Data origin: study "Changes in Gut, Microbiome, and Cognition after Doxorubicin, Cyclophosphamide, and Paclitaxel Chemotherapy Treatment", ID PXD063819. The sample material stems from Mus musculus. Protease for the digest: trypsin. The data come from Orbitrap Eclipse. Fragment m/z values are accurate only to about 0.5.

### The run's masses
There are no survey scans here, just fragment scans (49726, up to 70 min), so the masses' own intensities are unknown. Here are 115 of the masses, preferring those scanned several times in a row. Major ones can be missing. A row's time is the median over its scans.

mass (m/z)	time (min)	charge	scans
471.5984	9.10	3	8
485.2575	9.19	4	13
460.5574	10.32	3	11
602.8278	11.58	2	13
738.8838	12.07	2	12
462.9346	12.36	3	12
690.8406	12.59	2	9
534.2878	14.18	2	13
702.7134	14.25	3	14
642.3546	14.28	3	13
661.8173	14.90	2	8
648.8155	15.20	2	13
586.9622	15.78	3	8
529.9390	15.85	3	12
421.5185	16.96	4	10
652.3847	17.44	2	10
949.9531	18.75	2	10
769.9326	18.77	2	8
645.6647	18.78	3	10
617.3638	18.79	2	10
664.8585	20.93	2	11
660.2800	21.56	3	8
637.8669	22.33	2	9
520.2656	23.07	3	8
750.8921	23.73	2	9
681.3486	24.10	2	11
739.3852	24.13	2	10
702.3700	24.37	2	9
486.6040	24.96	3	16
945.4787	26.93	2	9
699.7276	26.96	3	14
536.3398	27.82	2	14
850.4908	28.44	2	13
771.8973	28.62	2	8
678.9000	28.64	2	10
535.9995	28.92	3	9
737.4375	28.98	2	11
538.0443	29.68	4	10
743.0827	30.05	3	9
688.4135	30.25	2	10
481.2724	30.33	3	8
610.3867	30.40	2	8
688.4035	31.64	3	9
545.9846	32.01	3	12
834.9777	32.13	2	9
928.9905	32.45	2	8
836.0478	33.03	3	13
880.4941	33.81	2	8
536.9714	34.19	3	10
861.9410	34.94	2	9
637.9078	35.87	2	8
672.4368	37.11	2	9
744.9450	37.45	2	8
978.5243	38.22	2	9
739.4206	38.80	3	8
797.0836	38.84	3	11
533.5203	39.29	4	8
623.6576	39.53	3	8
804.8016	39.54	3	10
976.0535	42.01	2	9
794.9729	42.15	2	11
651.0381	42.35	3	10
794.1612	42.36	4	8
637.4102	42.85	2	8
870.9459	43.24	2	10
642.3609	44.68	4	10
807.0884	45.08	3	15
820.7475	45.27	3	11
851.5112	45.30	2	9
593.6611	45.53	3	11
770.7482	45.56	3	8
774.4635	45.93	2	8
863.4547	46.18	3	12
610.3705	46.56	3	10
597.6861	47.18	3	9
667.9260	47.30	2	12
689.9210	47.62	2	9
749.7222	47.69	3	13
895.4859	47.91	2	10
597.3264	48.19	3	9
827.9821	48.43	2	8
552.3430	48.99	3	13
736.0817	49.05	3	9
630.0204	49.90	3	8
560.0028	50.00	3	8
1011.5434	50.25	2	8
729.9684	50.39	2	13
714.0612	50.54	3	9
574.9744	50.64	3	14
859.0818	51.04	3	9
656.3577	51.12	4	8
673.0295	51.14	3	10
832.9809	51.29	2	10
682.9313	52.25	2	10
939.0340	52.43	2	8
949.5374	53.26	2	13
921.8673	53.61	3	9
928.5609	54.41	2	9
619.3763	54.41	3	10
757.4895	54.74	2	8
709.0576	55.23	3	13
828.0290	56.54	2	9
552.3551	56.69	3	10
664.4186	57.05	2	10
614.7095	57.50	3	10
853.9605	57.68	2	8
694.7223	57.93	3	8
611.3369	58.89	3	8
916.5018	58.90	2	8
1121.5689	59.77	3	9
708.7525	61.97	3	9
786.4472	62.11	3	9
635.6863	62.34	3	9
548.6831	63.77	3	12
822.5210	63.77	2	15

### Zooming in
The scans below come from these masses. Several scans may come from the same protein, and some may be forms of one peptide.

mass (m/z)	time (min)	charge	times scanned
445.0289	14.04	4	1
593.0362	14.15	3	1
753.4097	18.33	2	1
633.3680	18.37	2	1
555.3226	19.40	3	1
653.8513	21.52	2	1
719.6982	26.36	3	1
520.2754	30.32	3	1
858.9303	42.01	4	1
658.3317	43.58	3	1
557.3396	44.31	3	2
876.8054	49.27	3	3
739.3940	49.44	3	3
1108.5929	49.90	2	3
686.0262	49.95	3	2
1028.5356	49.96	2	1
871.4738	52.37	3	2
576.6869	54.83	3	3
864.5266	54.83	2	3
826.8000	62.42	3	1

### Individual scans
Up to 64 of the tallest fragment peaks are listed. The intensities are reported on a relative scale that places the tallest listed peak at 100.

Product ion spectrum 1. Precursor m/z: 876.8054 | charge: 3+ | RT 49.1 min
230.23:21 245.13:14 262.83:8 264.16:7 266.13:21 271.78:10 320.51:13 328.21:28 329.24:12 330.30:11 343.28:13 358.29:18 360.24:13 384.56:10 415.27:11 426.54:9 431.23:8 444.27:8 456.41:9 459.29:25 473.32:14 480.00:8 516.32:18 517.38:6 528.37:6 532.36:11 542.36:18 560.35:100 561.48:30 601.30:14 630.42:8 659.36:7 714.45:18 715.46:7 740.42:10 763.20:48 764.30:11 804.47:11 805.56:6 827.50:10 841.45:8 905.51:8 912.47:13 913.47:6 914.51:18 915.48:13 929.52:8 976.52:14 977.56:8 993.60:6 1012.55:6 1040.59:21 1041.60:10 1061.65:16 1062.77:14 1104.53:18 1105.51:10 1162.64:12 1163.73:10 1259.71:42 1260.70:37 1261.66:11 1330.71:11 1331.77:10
Assigned peaks: y3 (360.24); y4 (473.32); y5 (601.30); y6 (714.45); y7 (827.50); y8 (914.51); y9 (1061.65); y10 (1162.64); y11 (1259.71); y11²⁺ (630.42); y12 (1330.71); y14²⁺ (763.20); b1 (358.29); b2 (459.29); b3 (560.35); b5 (804.47); b6 (905.51); b7 (976.52); b8 (1104.53); b3-H2O (542.36); a2 (431.23); a3 (532.36); b3+i (561.48); y6+i (715.46); b5+i (805.56); y8+i (915.48); b8+i (1105.51); y11+i (1260.70); y12+i (1331.77)
Sequences that fit: {"(+229.16)-QTTPM(+15.99)TAQPPAPTFSLLQIGQR": "99%"}
From: Calcium-activated chloride channel regulator 1 (Clca1, Q9D7Z6)

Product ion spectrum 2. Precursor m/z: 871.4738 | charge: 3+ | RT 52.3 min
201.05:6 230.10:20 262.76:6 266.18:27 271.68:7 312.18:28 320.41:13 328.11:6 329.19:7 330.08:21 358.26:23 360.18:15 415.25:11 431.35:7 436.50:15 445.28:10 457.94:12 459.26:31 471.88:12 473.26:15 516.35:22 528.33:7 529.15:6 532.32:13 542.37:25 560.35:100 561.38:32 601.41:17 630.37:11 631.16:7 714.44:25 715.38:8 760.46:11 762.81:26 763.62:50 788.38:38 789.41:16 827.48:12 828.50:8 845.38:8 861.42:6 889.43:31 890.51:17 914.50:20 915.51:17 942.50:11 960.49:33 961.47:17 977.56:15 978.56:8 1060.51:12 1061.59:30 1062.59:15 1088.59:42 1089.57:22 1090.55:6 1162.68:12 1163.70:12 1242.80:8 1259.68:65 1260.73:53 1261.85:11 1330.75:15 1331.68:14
Against scan 1, the neutral mass is about 15.99 Da lighter. The peaks in common include scan 1's y7, y8, y9, y10, y11, y11²⁺, y12 and y14²⁺. Shifted by that mass: that scan's b5 to 788.38, b6 to 889.43, b7 to 960.49, b8 to 1088.59.
Assigned peaks: y3 (360.18); y4 (473.26); y5 (601.41); y6 (714.44); y7 (827.48); y8 (914.50); y8²⁺ (457.94); y9 (1061.59); y10 (1162.68); y11 (1259.68); y11²⁺ (630.37); y12 (1330.75); y14²⁺ (762.81); b1 (358.26); b2 (459.26); b2²⁺ (230.10); b3 (560.35); b4²⁺ (329.19); b5 (788.38); b6 (889.43); b6²⁺ (445.28); b7 (960.49); b8 (1088.59); b3-H2O (542.37); b7-H2O (942.50); a2 (431.35); a3 (532.32); a6 (861.42); a8 (1060.51); b3+i (561.38); y6+i (715.38); b5+i (789.41); b6+i (890.51); b7+i (961.47); y9+i (1062.59); b8+i (1089.57); y11+i (1260.73); y12+i (1331.68)
Sequences that fit: {"(+229.16)-QTTPMTAQPPAPTFSLLQIGQR": "99%"}
From: Calcium-activated chloride channel regulator 1 (Clca1, Q9D7Z6)

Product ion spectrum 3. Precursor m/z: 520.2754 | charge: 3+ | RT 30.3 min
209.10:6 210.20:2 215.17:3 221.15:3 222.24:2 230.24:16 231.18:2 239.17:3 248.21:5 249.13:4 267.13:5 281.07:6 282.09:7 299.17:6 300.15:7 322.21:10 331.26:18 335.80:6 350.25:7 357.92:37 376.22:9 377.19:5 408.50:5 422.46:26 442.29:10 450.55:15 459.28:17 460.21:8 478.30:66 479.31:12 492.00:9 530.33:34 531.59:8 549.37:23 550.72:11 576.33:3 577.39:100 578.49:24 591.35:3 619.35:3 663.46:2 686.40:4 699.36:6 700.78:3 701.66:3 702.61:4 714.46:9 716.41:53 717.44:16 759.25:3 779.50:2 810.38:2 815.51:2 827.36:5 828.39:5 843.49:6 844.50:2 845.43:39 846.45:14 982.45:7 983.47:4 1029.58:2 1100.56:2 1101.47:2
Assigned peaks: y2 (322.21); y3 (459.28); y3²⁺ (230.24); y4 (530.33); y5 (716.41); y6 (845.43); y7 (982.45); y7²⁺ (492.00); b1 (331.26); b2 (478.30); b3 (577.39); b4 (714.46); b4²⁺ (357.92); b5 (843.49); b5²⁺ (422.46); b6 (1029.58); b7 (1100.56); b7²⁺ (550.72); b8²⁺ (619.35); y3-NH3 (442.29); y5-NH3 (699.36); a3 (549.37); a4 (686.40); b2+i (479.31); b3+i (578.49); y5+i (717.44); b5+i (844.50); y6+i (846.45); y7+i (983.47); b7+i (1101.47)
Sequences that fit: {"(+229.16)-TFVHEWAHFR": "99%"}
From: Calcium-activated chloride channel regulator 1 (Clca1, Q9D7Z6)

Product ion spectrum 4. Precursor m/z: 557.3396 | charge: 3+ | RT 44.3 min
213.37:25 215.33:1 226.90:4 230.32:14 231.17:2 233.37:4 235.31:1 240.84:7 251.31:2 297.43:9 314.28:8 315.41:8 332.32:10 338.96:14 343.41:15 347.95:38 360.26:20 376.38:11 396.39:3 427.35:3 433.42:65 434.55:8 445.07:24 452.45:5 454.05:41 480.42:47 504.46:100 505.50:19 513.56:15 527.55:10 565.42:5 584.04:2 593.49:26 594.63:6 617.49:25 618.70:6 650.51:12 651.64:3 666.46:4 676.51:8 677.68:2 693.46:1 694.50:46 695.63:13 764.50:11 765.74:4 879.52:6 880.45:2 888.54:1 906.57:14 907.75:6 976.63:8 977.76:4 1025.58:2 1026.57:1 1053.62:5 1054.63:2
Assigned peaks: y1 (376.38); y2 (433.42); y3 (504.46); y4 (617.49); y5 (764.50); y6 (879.52); y7 (976.63); b1 (343.41); b2 (480.42); b2²⁺ (240.84); b3 (593.49); b3²⁺ (297.43); b4 (694.50); b4²⁺ (347.95); b5²⁺ (396.39); b6 (906.57); b6²⁺ (454.05); b7 (1053.62); b7²⁺ (527.55); b4-H2O (676.51); b6-H2O²⁺ (445.07); a2 (452.45); a3 (565.42); y2+i (434.55); y3+i (505.50); b3+i (594.63); b4-H2O+i (677.68); b4+i (695.63); y6+i (880.45); b6+i (907.75); y7+i (977.76); b7+i (1054.63)
Sequences that fit: {"(+229.16)-IHLTPDFLAGK(+229.16)": "99%"}
From: Calcium-activated chloride channel regulator 1 (Clca1, Q9D7Z6)

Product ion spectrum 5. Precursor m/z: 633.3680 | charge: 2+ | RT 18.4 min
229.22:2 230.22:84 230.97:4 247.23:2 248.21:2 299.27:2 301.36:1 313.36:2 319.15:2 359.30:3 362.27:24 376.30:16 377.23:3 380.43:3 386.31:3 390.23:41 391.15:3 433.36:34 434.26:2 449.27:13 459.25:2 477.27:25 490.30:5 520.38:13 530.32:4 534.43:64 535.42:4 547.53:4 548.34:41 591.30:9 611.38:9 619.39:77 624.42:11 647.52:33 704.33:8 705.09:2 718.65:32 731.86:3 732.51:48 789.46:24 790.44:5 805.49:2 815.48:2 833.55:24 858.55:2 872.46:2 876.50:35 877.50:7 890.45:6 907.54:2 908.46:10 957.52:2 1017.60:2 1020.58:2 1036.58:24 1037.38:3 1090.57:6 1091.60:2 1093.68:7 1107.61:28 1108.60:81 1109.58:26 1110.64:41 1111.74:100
Assigned peaks: y1 (376.30); y2 (433.36); y3 (534.43); y4 (647.52); y5 (718.65); y6 (789.46); y7 (876.50); b1 (390.23); b2 (477.27); b3 (548.34); b4 (619.39); b5 (732.51); b6 (833.55); b7 (890.45); y1-NH3 (359.30); y7-H2O (858.55); b2-H2O (459.25); b3-H2O (530.32); b6-H2O (815.48); b7-H2O (872.46); a1 (362.27); a2 (449.27); a3 (520.38); a4 (591.30); precursor-H2O²⁺ (624.42); y1+i (377.23); b1+i (391.15); y2+i (434.26); y3+i (535.42); y6+i (790.44); y7+i (877.50)
Sequences that fit: {"(+229.16)-C(+57.02)SAAITGK(+229.16)": "99%"}
From: Calcium-activated chloride channel regulator 1 (Clca1, Q9D7Z6)

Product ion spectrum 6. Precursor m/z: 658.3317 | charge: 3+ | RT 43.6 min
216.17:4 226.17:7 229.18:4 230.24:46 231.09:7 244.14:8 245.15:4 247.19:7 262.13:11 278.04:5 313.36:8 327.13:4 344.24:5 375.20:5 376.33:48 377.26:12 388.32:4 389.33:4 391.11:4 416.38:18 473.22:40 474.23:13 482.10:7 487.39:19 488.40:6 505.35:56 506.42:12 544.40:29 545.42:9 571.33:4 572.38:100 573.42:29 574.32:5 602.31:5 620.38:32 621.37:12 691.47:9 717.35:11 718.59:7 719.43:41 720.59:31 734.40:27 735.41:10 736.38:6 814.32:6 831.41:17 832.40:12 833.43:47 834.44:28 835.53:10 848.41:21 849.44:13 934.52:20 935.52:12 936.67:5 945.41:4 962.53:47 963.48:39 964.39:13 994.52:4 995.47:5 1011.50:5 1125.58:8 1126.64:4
Assigned peaks: y1 (376.33); y2 (505.35); y3 (620.38); y4 (734.40); y5 (848.41); y6 (1011.50); b1 (416.38); b2 (473.22); b3 (572.38); b4 (719.43); b5 (833.43); b6 (962.53); b7 (1125.58); y2-H2O (487.39); y3-H2O (602.31); y4-NH3 (717.35); y5-NH3 (831.41); y6-NH3 (994.52); a1 (388.32); a3 (544.40); a4 (691.47); y1+i (377.26); b2+i (474.23); b3+i (573.42); y3+i (621.37); y4+i (735.41); b5+i (834.44); y5+i (849.44); b7+i (1126.64)
Sequences that fit: {"(+229.16)-WGVFNEYNNDEK(+229.16)": "99%"}
From: Calcium-activated chloride channel regulator 1 (Clca1, Q9D7Z6)

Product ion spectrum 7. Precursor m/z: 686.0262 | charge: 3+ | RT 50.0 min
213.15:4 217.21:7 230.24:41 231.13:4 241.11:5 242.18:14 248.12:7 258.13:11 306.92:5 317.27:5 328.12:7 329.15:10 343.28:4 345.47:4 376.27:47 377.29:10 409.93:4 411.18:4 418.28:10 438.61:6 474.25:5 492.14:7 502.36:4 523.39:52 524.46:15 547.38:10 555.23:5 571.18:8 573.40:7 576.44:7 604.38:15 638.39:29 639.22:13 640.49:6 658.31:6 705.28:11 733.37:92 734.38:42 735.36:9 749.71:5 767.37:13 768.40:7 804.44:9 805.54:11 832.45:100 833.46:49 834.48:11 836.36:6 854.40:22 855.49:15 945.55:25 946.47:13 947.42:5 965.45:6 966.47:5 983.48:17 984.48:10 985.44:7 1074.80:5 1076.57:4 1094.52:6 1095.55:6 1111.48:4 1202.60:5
Assigned peaks: y1 (376.27); y2 (523.39); y3 (638.39); y5 (854.40); y6 (983.48); y7 (1111.48); b1 (317.27); b2 (418.28); b3 (604.38); b4 (733.37); b5 (832.45); b6 (945.55); b8 (1202.60); y5-H2O (836.36); y6-H2O (965.45); y7-NH3 (1094.52); y7-H2O²⁺ (547.38); a3 (576.44); a5 (804.44); y4 or b11²⁺ (767.37); y1+i (377.29); y2+i (524.46); y3+i (639.22); b4+i (734.38); b5+i (833.46); y5+i (855.49); b6+i (946.47); y6+i (984.48)
Sequences that fit: {"(+229.16)-STWEVIQESEDFK(+229.16)": "99%"}
From: Calcium-activated chloride channel regulator 1 (Clca1, Q9D7Z6)

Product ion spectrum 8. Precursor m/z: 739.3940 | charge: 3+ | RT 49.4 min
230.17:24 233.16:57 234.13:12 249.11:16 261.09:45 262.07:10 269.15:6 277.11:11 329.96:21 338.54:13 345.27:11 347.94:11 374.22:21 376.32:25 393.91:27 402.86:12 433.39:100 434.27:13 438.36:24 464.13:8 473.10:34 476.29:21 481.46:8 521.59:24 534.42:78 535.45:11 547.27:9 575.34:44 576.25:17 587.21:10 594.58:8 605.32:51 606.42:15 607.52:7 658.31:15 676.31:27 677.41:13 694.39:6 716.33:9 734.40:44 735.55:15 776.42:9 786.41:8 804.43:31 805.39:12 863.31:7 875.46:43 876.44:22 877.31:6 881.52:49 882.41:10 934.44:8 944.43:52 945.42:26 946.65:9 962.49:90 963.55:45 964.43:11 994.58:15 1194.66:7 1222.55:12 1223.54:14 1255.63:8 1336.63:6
Assigned peaks: y1 (376.32); y2 (433.39); y3 (534.42); y4 (605.32); y5 (734.40); y6 (881.52); y7 (994.58); b1 (345.27); b2 (476.29); b3 (575.34); b4 (676.31); b5 (804.43); b5²⁺ (402.86); b6 (875.46); b6²⁺ (438.36); b7 (962.49); b9 (1222.55); b4-H2O (658.31); b5-H2O (786.41); b7-H2O (944.43); a3 (547.27); a5 (776.42); a9 (1194.66); y2+i (434.27); y3+i (535.45); b3+i (576.25); y4+i (606.42); b4+i (677.41); y5+i (735.55); b5+i (805.39); b6+i (876.44); y6+i (882.41); b7-H2O+i (945.42); b7+i (963.55)
Sequences that fit: {"(+229.16)-DMVTQASPYLFEATGK(+229.16)": "99%"}
From: Calcium-activated chloride channel regulator 1 (Clca1, Q9D7Z6)

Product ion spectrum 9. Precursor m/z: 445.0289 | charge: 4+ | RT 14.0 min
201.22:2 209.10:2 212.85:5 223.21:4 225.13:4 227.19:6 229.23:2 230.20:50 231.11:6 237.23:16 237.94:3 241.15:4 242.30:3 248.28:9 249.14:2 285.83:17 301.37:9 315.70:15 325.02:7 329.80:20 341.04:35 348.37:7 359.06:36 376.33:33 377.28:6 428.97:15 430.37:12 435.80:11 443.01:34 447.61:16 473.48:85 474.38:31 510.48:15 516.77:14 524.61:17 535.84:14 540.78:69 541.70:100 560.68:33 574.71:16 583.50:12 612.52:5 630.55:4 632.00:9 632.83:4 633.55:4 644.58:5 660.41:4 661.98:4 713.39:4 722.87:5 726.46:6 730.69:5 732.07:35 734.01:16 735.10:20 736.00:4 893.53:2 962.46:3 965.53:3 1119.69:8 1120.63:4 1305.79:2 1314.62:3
Assigned peaks: y1 (376.33); y2 (473.48); y2²⁺ (237.23); y3²⁺ (315.70); y5 (893.53); y5²⁺ (447.61); y7 (1119.69); y7²⁺ (560.68); b1 (301.37); b2²⁺ (329.80); b4²⁺ (443.01); b5²⁺ (524.61); b6²⁺ (574.71); b7³⁺ (435.80); y3-NH3 (612.52); a2 (630.55); y1+i (377.28); y2+i (474.38); y7+i (1120.63)
Sequences that fit: {"(+229.16)-AK(+229.16)PEYTRPK(+229.16)": "99%"}
From: Calcium-activated chloride channel regulator 1 (Clca1, Q9D7Z6)

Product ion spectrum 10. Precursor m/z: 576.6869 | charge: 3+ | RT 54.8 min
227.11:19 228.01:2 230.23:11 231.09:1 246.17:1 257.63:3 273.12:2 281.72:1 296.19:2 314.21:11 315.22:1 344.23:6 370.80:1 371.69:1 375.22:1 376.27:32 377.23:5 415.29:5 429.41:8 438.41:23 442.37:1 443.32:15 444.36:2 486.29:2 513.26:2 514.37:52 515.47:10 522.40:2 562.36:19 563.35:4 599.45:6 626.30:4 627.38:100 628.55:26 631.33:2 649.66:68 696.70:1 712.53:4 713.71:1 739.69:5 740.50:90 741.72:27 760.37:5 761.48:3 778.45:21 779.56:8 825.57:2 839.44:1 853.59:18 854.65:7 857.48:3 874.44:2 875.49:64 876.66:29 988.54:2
Assigned peaks: y1 (376.27); y2 (562.36); y4 (778.45); y5 (875.49); y5²⁺ (438.41); y6 (988.54); b1 (344.23); b2 (443.32); b3 (514.37); b4 (627.38); b4²⁺ (314.21); b5 (740.50); b6 (853.59); y3-H2O (631.33); y4-H2O (760.37); y5-H2O (857.48); y5-H2O²⁺ (429.41); a2 (415.29); y1+i (377.23); b2+i (444.36); b3+i (515.47); y2+i (563.35); b4+i (628.55); y4+i (779.56); b6+i (854.65); y5+i (876.66)
Sequences that fit: {"(+229.16)-NVAILIPESWK(+229.16)": "99%"}
From: Calcium-activated chloride channel regulator 1 (Clca1, Q9D7Z6)

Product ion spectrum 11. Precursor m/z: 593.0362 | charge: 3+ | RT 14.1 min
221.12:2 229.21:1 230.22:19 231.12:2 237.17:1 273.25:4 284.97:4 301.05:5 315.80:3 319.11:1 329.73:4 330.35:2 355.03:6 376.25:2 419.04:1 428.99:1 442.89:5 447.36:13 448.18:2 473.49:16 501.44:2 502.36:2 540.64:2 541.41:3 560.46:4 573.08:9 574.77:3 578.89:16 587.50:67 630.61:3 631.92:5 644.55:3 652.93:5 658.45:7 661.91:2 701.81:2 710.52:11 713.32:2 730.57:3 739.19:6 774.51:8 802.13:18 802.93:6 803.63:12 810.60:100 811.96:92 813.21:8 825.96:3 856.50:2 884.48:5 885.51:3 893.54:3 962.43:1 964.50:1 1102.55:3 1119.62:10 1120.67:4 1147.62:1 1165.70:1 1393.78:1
The same neutral mass as scan 9, in a different charge state and at about the same time. Recurring here: scan 9's b4²⁺, b6²⁺, y1, y2, y5, y5²⁺, y7 and y7²⁺.
Assigned peaks: y1 (376.25); y2 (473.49); y5 (893.54); y5²⁺ (447.36); y7 (1119.62); y7²⁺ (560.46); y8²⁺ (739.19); b1 (301.05); b2 (658.45); b2²⁺ (329.73); b4 (884.48); b4²⁺ (442.89); b6²⁺ (574.77); b7²⁺ (652.93); y7-NH3 (1102.55); a1 (273.25); b4+i (885.51); y7+i (1120.67)
Sequences that fit: {"(+229.16)-AK(+229.16)PEYTRPK(+229.16)": "99%"}
From: Calcium-activated chloride channel regulator 1 (Clca1, Q9D7Z6)

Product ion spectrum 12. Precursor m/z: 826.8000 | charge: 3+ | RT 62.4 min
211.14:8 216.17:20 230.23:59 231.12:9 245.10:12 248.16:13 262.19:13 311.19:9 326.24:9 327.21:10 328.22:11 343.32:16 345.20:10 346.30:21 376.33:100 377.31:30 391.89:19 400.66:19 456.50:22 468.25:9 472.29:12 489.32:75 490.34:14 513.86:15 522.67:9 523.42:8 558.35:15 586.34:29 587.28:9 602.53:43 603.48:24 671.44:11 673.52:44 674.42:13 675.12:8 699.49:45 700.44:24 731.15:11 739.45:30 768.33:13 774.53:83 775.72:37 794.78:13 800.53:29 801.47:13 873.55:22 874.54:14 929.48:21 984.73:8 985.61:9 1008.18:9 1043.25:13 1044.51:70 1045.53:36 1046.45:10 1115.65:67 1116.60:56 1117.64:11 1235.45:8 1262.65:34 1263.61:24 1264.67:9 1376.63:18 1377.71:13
Assigned peaks: y1 (376.33); y2 (489.32); y3 (602.53); y4 (673.52); y5 (774.53); y6 (873.55); b1 (343.32); b2 (472.29); b3 (586.34); b4 (699.49); b5 (800.53); b6 (929.48); b7 (1044.51); b8 (1115.65); b9 (1262.65); b10 (1376.63); b11²⁺ (739.45); b17-H2O²⁺ (1043.25); a3 (558.35); a4 (671.44); y1+i (377.31); y2+i (490.34); b3+i (587.28); y4+i (674.42); b4+i (700.44); b5+i (801.47); y6+i (874.54); b7+i (1045.53); b8+i (1116.60); b9+i (1263.61); b10+i (1377.71)
Sequences that fit: {"(+229.16)-IENLTEDAFNTQVTALIK(+229.16)": "99%"}
From: Nardilysin (Nrdc, Q8BHG1)

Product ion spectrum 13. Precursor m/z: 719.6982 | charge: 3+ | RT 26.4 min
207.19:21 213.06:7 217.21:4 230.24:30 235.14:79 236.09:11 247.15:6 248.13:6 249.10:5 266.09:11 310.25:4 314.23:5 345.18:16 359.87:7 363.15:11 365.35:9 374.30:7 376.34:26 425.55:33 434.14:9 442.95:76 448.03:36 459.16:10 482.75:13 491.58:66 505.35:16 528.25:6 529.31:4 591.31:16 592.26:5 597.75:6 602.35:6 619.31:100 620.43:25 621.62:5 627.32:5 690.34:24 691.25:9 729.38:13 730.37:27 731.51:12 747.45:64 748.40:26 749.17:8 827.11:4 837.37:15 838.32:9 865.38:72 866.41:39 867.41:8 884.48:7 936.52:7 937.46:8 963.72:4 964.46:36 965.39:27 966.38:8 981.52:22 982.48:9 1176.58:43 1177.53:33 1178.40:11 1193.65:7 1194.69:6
Assigned peaks: y1 (376.34); y2 (505.35); y4 (747.45); y4²⁺ (374.30); y5 (884.48); y5²⁺ (442.95); y6 (981.52); y6²⁺ (491.58); y8 (1193.65); b1 (345.18); b2 (459.16); b2²⁺ (230.24); b5 (865.38); b6 (964.46); b8 (1176.58); b12²⁺ (827.11); y4-H2O (729.38); y4-NH3 (730.37); a3 (591.31); a4 (690.34); a5 (837.37); a6 (936.52); b3 or y3 (619.31); y4-NH3+i (731.51); y4+i (748.40); b5+i (866.41); b6+i (965.39); y6+i (982.48); b8+i (1177.53); y8+i (1194.69)
Sequences that fit: {"(+229.16)-DNC(+57.02)VFVPDPHQNEK(+229.16)": "99%"}
From: Calcium-activated chloride channel regulator 1 (Clca1, Q9D7Z6)

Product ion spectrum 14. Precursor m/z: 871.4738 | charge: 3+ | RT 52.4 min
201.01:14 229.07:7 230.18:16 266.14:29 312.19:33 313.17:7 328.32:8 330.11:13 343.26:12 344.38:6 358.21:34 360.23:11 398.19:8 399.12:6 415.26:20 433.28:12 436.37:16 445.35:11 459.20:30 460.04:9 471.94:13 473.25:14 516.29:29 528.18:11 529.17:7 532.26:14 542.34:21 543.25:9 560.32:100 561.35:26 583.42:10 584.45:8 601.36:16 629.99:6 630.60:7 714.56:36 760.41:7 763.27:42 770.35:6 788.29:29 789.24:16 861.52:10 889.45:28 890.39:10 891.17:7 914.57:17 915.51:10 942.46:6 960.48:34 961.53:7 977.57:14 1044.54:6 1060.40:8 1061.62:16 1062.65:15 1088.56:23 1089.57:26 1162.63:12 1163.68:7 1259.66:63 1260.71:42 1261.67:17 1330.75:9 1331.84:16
The same precursor as scan 2 and at about the same time. Recurring here: scan 2's y5, y8, y9, y10, y11, y11²⁺, y12 and y14²⁺.
Assigned peaks: y3 (360.23); y4 (473.25); y5 (601.36); y8 (914.57); y9 (1061.62); y10 (1162.63); y11 (1259.66); y11²⁺ (630.60); y12 (1330.75); y14²⁺ (763.27); b1 (358.21); b2 (459.20); b2²⁺ (230.18); b3 (560.32); b5 (788.29); b6 (889.45); b6²⁺ (445.35); b7 (960.48); b8 (1088.56); y3-NH3 (343.26); y5-H2O (583.42); y9-NH3 (1044.54); b3-H2O (542.34); b5-H2O (770.35); b7-H2O (942.46); a3 (532.26); a5 (760.41); y13²⁺ or y6 (714.56); b2+i (460.04); b3+i (561.35); b5+i (789.24); b6+i (890.39); y8+i (915.51); b7+i (961.53); y10+i (1163.68); y11+i (1260.71)
Sequences that fit: {"(+229.16)-QTTPMTAQPPAPTFSLLQIGQR": "99%"}
From: Calcium-activated chloride channel regulator 1 (Clca1, Q9D7Z6)

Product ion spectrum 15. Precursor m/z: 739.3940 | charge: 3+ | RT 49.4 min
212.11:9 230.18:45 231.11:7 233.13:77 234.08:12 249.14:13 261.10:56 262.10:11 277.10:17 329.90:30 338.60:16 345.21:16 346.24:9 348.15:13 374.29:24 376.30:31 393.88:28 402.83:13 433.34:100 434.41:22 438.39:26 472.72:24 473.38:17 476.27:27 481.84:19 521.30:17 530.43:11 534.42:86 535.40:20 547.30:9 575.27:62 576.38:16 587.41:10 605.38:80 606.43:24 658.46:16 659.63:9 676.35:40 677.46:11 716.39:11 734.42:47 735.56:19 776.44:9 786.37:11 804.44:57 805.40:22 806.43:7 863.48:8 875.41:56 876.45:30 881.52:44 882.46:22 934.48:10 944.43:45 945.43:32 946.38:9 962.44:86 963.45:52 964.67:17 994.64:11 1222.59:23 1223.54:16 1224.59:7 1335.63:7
The same precursor as scan 8 and at about the same time. The peaks in common include that scan's b9, y1, y2, y3, y4, y5, y6 and y7.
Assigned peaks: y1 (376.30); y2 (433.34); y3 (534.42); y4 (605.38); y5 (734.42); y6 (881.52); y7 (994.64); b1 (345.21); b2 (476.27); b3 (575.27); b4 (676.35); b5 (804.44); b5²⁺ (402.83); b6 (875.41); b6²⁺ (438.39); b7 (962.44); b8²⁺ (530.43); b9 (1222.59); b10 (1335.63); y4-H2O (587.41); y5-H2O (716.39); y6-H2O (863.48); b5-H2O (786.37); b8-H2O²⁺ (521.30); a3 (547.30); a5 (776.44); a7 (934.48); y2+i (434.41); y3+i (535.40); b3+i (576.38); y4+i (606.43); b4+i (677.46); y5+i (735.56); b5+i (805.40); b6+i (876.45); y6+i (882.46); b7+i (963.45); b9+i (1223.54)
Sequences that fit: {"(+229.16)-DMVTQASPYLFEATGK(+229.16)": "99%"}
From: Calcium-activated chloride channel regulator 1 (Clca1, Q9D7Z6)

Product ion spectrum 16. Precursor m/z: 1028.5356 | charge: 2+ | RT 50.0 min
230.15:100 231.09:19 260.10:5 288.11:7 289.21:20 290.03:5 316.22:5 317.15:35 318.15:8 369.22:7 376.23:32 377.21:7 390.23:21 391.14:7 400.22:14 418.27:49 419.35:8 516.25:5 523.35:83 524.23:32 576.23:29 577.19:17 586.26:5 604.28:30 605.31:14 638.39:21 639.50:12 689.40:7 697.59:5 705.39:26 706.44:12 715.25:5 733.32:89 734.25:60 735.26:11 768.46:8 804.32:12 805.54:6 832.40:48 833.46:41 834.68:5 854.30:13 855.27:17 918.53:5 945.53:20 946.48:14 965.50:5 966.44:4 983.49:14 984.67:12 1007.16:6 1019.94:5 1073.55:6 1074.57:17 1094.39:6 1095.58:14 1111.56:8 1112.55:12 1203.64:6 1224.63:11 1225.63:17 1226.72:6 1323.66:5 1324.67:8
The same neutral mass as scan 7, in a different charge state and at about the same time. Recurring here: scan 7's b5, b6, y1, y2, y3, y5, y6 and y7.
Assigned peaks: y1 (376.23); y2 (523.35); y3 (638.39); y5 (854.30); y6 (983.49); y7 (1111.56); y8 (1224.63); y9 (1323.66); b1 (317.15); b2 (418.27); b3 (604.28); b4 (733.32); b5 (832.40); b6 (945.53); b7 (1073.55); y6-H2O (965.50); b2-H2O (400.22); b3-H2O (586.26); b4-H2O (715.25); a1 (289.21); a2 (390.23); a3 (576.23); a4 (705.39); y1+i (377.21); b2+i (419.35); y2+i (524.23); b3+i (605.31); b6+i (946.48)
Sequences that fit: {"(+229.16)-STWEVIQESEDFK(+229.16)": "99%"}
From: Calcium-activated chloride channel regulator 1 (Clca1, Q9D7Z6)

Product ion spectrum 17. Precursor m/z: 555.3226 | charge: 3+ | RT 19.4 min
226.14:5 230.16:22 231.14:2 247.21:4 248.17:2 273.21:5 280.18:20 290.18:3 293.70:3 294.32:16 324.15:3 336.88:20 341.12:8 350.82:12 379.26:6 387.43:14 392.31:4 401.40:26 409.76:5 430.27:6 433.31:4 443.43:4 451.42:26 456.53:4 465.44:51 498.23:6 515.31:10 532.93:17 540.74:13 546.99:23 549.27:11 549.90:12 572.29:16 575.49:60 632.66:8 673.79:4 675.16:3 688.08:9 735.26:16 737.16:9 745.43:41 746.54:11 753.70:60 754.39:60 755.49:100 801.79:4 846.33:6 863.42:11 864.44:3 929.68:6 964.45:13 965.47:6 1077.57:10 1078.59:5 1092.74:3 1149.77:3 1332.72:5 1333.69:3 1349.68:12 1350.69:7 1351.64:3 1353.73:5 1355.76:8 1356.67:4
Assigned peaks: y2 (290.18); y4 (515.31); y5 (572.29); y6 (735.26); y7 (863.42); y8 (964.45); y9 (1077.57); b1²⁺ (294.32); b2²⁺ (350.82); b3²⁺ (401.40); b4 (929.68); b4²⁺ (465.44); b5 (1092.74); b5²⁺ (546.99); b6 (1149.77); b6²⁺ (575.49); b8²⁺ (688.08); b9²⁺ (745.43); y2-NH3 (273.21); y4-NH3 (498.23); y7+i (864.44); y8+i (965.47); y9+i (1078.59)
Sequences that fit: {"(+229.16)-K(+229.16)LTQYGPQDR": "99%"}
From: Calcium-activated chloride channel regulator 1 (Clca1, Q9D7Z6)

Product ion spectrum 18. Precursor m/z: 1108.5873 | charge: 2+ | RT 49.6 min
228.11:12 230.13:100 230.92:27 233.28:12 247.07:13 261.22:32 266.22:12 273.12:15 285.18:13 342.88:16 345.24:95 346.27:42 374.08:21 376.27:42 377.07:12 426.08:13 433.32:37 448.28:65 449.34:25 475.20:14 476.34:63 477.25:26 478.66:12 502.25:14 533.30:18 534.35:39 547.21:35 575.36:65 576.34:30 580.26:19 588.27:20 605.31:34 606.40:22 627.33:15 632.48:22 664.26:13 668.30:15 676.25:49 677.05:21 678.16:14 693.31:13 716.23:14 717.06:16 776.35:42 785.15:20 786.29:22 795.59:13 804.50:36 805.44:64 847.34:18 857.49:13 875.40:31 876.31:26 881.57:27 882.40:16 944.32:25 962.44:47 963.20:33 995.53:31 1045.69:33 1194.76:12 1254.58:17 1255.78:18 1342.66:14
Same neutral mass as scan 8, at another charge and at about the same time. Recurring here: that scan's b5, b6, b7, y1, y2, y3, y4 and y6.
Assigned peaks: y1 (376.27); y2 (433.32); y3 (534.35); y4 (605.31); y6 (881.57); y9 (1254.58); b1 (345.24); b2 (476.34); b3 (575.36); b4 (676.25); b5 (804.50); b6 (875.40); b7 (962.44); y4-NH3 (588.27); b5-H2O (786.29); b6-H2O (857.49); b7-H2O (944.32); a2 (448.28); a3 (547.21); a6 (847.34); b2+i (477.25); b3+i (576.34); b4+i (677.05); y6+i (882.40)
Sequences that fit: {"(+229.16)-DMVTQASPYLFEATGK(+229.16)": "99%"}
From: Calcium-activated chloride channel regulator 1 (Clca1, Q9D7Z6)

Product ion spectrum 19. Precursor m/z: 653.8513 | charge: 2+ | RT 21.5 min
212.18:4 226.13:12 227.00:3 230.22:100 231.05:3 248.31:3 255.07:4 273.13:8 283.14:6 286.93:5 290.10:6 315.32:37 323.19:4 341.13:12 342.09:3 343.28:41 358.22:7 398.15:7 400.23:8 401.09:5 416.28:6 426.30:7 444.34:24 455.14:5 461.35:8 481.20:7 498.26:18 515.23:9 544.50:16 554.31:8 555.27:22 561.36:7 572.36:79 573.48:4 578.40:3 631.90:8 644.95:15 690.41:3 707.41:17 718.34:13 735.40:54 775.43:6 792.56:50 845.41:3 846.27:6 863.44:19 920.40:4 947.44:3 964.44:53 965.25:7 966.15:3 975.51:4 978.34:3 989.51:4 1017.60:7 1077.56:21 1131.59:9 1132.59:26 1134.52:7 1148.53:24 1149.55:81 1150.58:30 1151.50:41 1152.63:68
Relative to scan 17, this peptide measures about 357.26 Da lighter. Shared peaks include scan 17's y2, y4, y6, y7 and y8. Shifted by that mass: that scan's b6 to 792.56 (b5 here).
Assigned peaks: y2 (290.10); y4 (515.23); y6 (735.40); y7 (863.44); y8 (964.44); b1 (343.28); b2 (444.34); b5 (792.56); b7 (1017.60); b8 (1132.59); y2-NH3 (273.13); y3-H2O (400.23); y4-NH3 (498.26); y7-H2O (845.41); y8-NH3 (947.44); b2-H2O (426.30); b5-NH3 (775.43); a1 (315.32); a2 (416.28); a3 (544.50); a4 (707.41); b3-NH3 or y5-NH3 (555.27); b3 or y5 (572.36); y6-NH3 or b4-NH3 (718.34); precursor-H2O²⁺ (644.95); y8+i (965.25)
Sequences that fit: {"(+229.16)-LTQYGPQDR": "99%"}
From: Calcium-activated chloride channel regulator 1 (Clca1, Q9D7Z6)

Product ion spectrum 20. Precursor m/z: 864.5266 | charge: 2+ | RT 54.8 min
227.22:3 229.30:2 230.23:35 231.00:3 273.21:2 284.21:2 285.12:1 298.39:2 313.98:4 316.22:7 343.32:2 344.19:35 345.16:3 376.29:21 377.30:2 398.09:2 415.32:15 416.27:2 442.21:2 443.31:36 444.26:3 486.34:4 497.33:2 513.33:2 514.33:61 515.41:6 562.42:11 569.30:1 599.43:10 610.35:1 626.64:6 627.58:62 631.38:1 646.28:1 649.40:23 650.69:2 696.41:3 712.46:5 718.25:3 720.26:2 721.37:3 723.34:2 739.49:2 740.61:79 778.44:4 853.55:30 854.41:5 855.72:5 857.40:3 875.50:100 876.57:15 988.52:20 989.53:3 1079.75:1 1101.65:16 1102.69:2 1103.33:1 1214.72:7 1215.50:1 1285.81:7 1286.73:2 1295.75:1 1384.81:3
The same neutral mass as scan 10, in a different charge state and at about the same time. The peaks in common include scan 10's b4, b5, b6, y1, y2, y4, y5 and y6.
Assigned peaks: y1 (376.29); y2 (562.42); y3 (649.40); y4 (778.44); y5 (875.50); y6 (988.52); y7 (1101.65); y8 (1214.72); y9 (1285.81); y10 (1384.81); b1 (344.19); b2 (443.31); b3 (514.33); b4 (627.58); b5 (740.61); b6 (853.55); b8 (1079.75); y5-H2O (857.40); b3-NH3 (497.33); b4-NH3 (610.35); a1 (316.22); a2 (415.32); a3 (486.34); a4 (599.43); a5 (712.46); precursor-H2O²⁺ (855.72); y1+i (377.30); b2+i (444.26); b3+i (515.41); b6+i (854.41); y5+i (876.57); y6+i (989.53); y7+i (1102.69); y9+i (1286.73)
Sequences that fit: {"(+229.16)-NVAILIPESWK(+229.16)": "99%"}
From: Calcium-activated chloride channel regulator 1 (Clca1, Q9D7Z6)

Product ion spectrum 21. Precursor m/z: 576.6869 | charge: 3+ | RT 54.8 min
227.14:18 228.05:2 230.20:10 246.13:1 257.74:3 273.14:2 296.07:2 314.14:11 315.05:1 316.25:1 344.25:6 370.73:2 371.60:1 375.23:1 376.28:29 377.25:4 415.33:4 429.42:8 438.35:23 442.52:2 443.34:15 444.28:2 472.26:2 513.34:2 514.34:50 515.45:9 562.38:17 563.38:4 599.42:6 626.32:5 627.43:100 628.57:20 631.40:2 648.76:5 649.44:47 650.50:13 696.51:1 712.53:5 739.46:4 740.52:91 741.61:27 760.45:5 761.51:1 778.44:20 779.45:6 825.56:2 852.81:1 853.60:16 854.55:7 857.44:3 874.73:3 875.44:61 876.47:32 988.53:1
The same precursor as scan 10 and at about the same time. Recurring here: that scan's b4²⁺, b5, b6, y1, y2, y4, y5 and y5²⁺.
Assigned peaks: y1 (376.28); y2 (562.38); y3 (649.44); y4 (778.44); y5 (875.44); y5²⁺ (438.35); b1 (344.25); b2 (443.34); b3 (514.34); b4 (627.43); b4²⁺ (314.14); b5 (740.52); b6 (853.60); y3-H2O (631.40); y4-H2O (760.45); y5-H2O²⁺ (429.42); a2 (415.33); y1+i (377.25); b2+i (444.28); b3+i (515.45); y2+i (563.38); b4+i (628.57); y3+i (650.50); b5+i (741.61); y4-H2O+i (761.51); y4+i (779.45); b6+i (854.55); y5+i (876.47)
Sequences that fit: {"(+229.16)-NVAILIPESWK(+229.16)": "99%"}
From: Calcium-activated chloride channel regulator 1 (Clca1, Q9D7Z6)

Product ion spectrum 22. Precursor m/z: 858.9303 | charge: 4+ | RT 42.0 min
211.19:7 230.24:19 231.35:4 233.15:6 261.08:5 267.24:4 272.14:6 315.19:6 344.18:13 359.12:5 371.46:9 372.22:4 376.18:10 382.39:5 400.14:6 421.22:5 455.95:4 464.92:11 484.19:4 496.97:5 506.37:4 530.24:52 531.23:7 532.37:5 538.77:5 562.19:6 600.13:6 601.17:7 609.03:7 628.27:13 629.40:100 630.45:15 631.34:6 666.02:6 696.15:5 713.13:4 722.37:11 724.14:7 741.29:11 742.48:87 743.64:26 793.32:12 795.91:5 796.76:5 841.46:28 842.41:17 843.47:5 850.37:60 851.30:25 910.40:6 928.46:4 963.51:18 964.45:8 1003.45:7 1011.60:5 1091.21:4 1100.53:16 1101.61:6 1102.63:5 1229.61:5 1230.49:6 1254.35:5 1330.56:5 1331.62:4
Assigned peaks: y1 (376.18); y3 (562.19); y4 (722.37); y5 (793.32); y6 (850.37); y7 (963.51); y8 (1100.53); y9 (1229.61); y10 (1330.56); y12²⁺ (795.91); y16²⁺ (1003.45); b1 (344.18); b3 (530.24); b4 (629.40); b5 (742.48); b6 (841.46); b7 (928.46); b7²⁺ (464.92); b7-H2O (910.40); b8-H2O (1011.60); b3+i (531.23); b4+i (630.45); b5+i (743.64); b6+i (842.41); y6+i (851.30); y7+i (964.45); y8+i (1101.61); y10+i (1331.62)
Sequences that fit: {"(+229.16)-NADVLVSTTSPLGNDEPYTEHIGAC(+57.02)GEK(+229.16)": "99%"}
From: Calcium-activated chloride channel regulator 1 (Clca1, Q9D7Z6)

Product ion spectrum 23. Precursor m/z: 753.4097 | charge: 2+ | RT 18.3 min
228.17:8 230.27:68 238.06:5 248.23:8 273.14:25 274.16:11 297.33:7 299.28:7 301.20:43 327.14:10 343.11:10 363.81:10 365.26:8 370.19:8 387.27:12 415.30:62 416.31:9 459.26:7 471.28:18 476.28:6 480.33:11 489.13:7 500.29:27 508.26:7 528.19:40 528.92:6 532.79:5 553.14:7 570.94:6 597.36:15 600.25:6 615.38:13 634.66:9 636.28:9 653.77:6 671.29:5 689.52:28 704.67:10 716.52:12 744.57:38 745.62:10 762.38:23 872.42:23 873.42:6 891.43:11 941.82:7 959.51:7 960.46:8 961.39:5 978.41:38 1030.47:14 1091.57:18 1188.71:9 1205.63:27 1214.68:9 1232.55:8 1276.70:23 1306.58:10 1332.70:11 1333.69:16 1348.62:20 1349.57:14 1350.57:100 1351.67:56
Assigned peaks: y2 (274.16); y4 (476.28); y7 (762.38); y8 (891.43); y9 (978.41); y10 (1091.57); y11 (1205.63); b1 (301.20); b2 (415.30); b3 (528.19); b4 (615.38); b6 (872.42); b7 (959.51); b8 (1030.47); b10 (1232.55); y4-NH3 (459.26); y9-H2O (960.46); b4-H2O (597.36); b10-H2O (1214.68); a1 (273.14); a2 (387.27); a3 (500.29); precursor-H2O²⁺ (744.57); b2+i (416.31)
Sequences that fit: {"(+229.16)-ANISEQSATTVR": "99%"}
From: Sodium/hydrogen exchanger 3 (Slc9a3, G3X939)

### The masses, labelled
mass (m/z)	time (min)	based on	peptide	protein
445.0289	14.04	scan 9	(+229.16)-AK(+229.16)PEYTRPK(+229.16)	Clca1
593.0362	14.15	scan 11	(+229.16)-AK(+229.16)PEYTRPK(+229.16)	Clca1
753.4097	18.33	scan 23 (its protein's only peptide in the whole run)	(+229.16)-ANISEQSATTVR	Slc9a3 (rests on one peptide)
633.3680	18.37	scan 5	(+229.16)-C(+57.02)SAAITGK(+229.16)	Clca1
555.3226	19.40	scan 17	(+229.16)-K(+229.16)LTQYGPQDR	Clca1
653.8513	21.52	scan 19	(+229.16)-LTQYGPQDR	Clca1
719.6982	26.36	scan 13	(+229.16)-DNC(+57.02)VFVPDPHQNEK(+229.16)	Clca1
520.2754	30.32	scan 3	(+229.16)-TFVHEWAHFR	Clca1
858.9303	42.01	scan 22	(+229.16)-NADVLVSTTSPLGNDEPYTEHIGAC(+57.02)GEK(+229.16)	Clca1
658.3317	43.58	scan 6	(+229.16)-WGVFNEYNNDEK(+229.16)	Clca1
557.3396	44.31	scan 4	(+229.16)-IHLTPDFLAGK(+229.16)	Clca1
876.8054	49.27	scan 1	(+229.16)-QTTPM(+15.99)TAQPPAPTFSLLQIGQR	Clca1
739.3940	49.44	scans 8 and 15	(+229.16)-DMVTQASPYLFEATGK(+229.16)	Clca1
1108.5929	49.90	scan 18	(+229.16)-DMVTQASPYLFEATGK(+229.16)	Clca1
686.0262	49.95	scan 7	(+229.16)-STWEVIQESEDFK(+229.16)	Clca1
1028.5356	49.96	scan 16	(+229.16)-STWEVIQESEDFK(+229.16)	Clca1
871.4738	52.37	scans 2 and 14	(+229.16)-QTTPMTAQPPAPTFSLLQIGQR	Clca1
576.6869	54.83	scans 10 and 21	(+229.16)-NVAILIPESWK(+229.16)	Clca1
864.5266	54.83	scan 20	(+229.16)-NVAILIPESWK(+229.16)	Clca1
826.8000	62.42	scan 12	(+229.16)-IENLTEDAFNTQVTALIK(+229.16)	Nrdc

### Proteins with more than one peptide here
- Scans 1, 2, 3, 4, 5, 6, 7, 8, 9, 10, 11, 13, 14, 15, 16, 17, 18, 19, 20, 21 and 22: 13 peptides of Calcium-activated chloride channel regulator 1 (Clca1, Q9D7Z6). These scans cover residues 55-70, 76-95, 101-128, 132-174, 187-194, 222-235 and 272-306 of its 913 residues.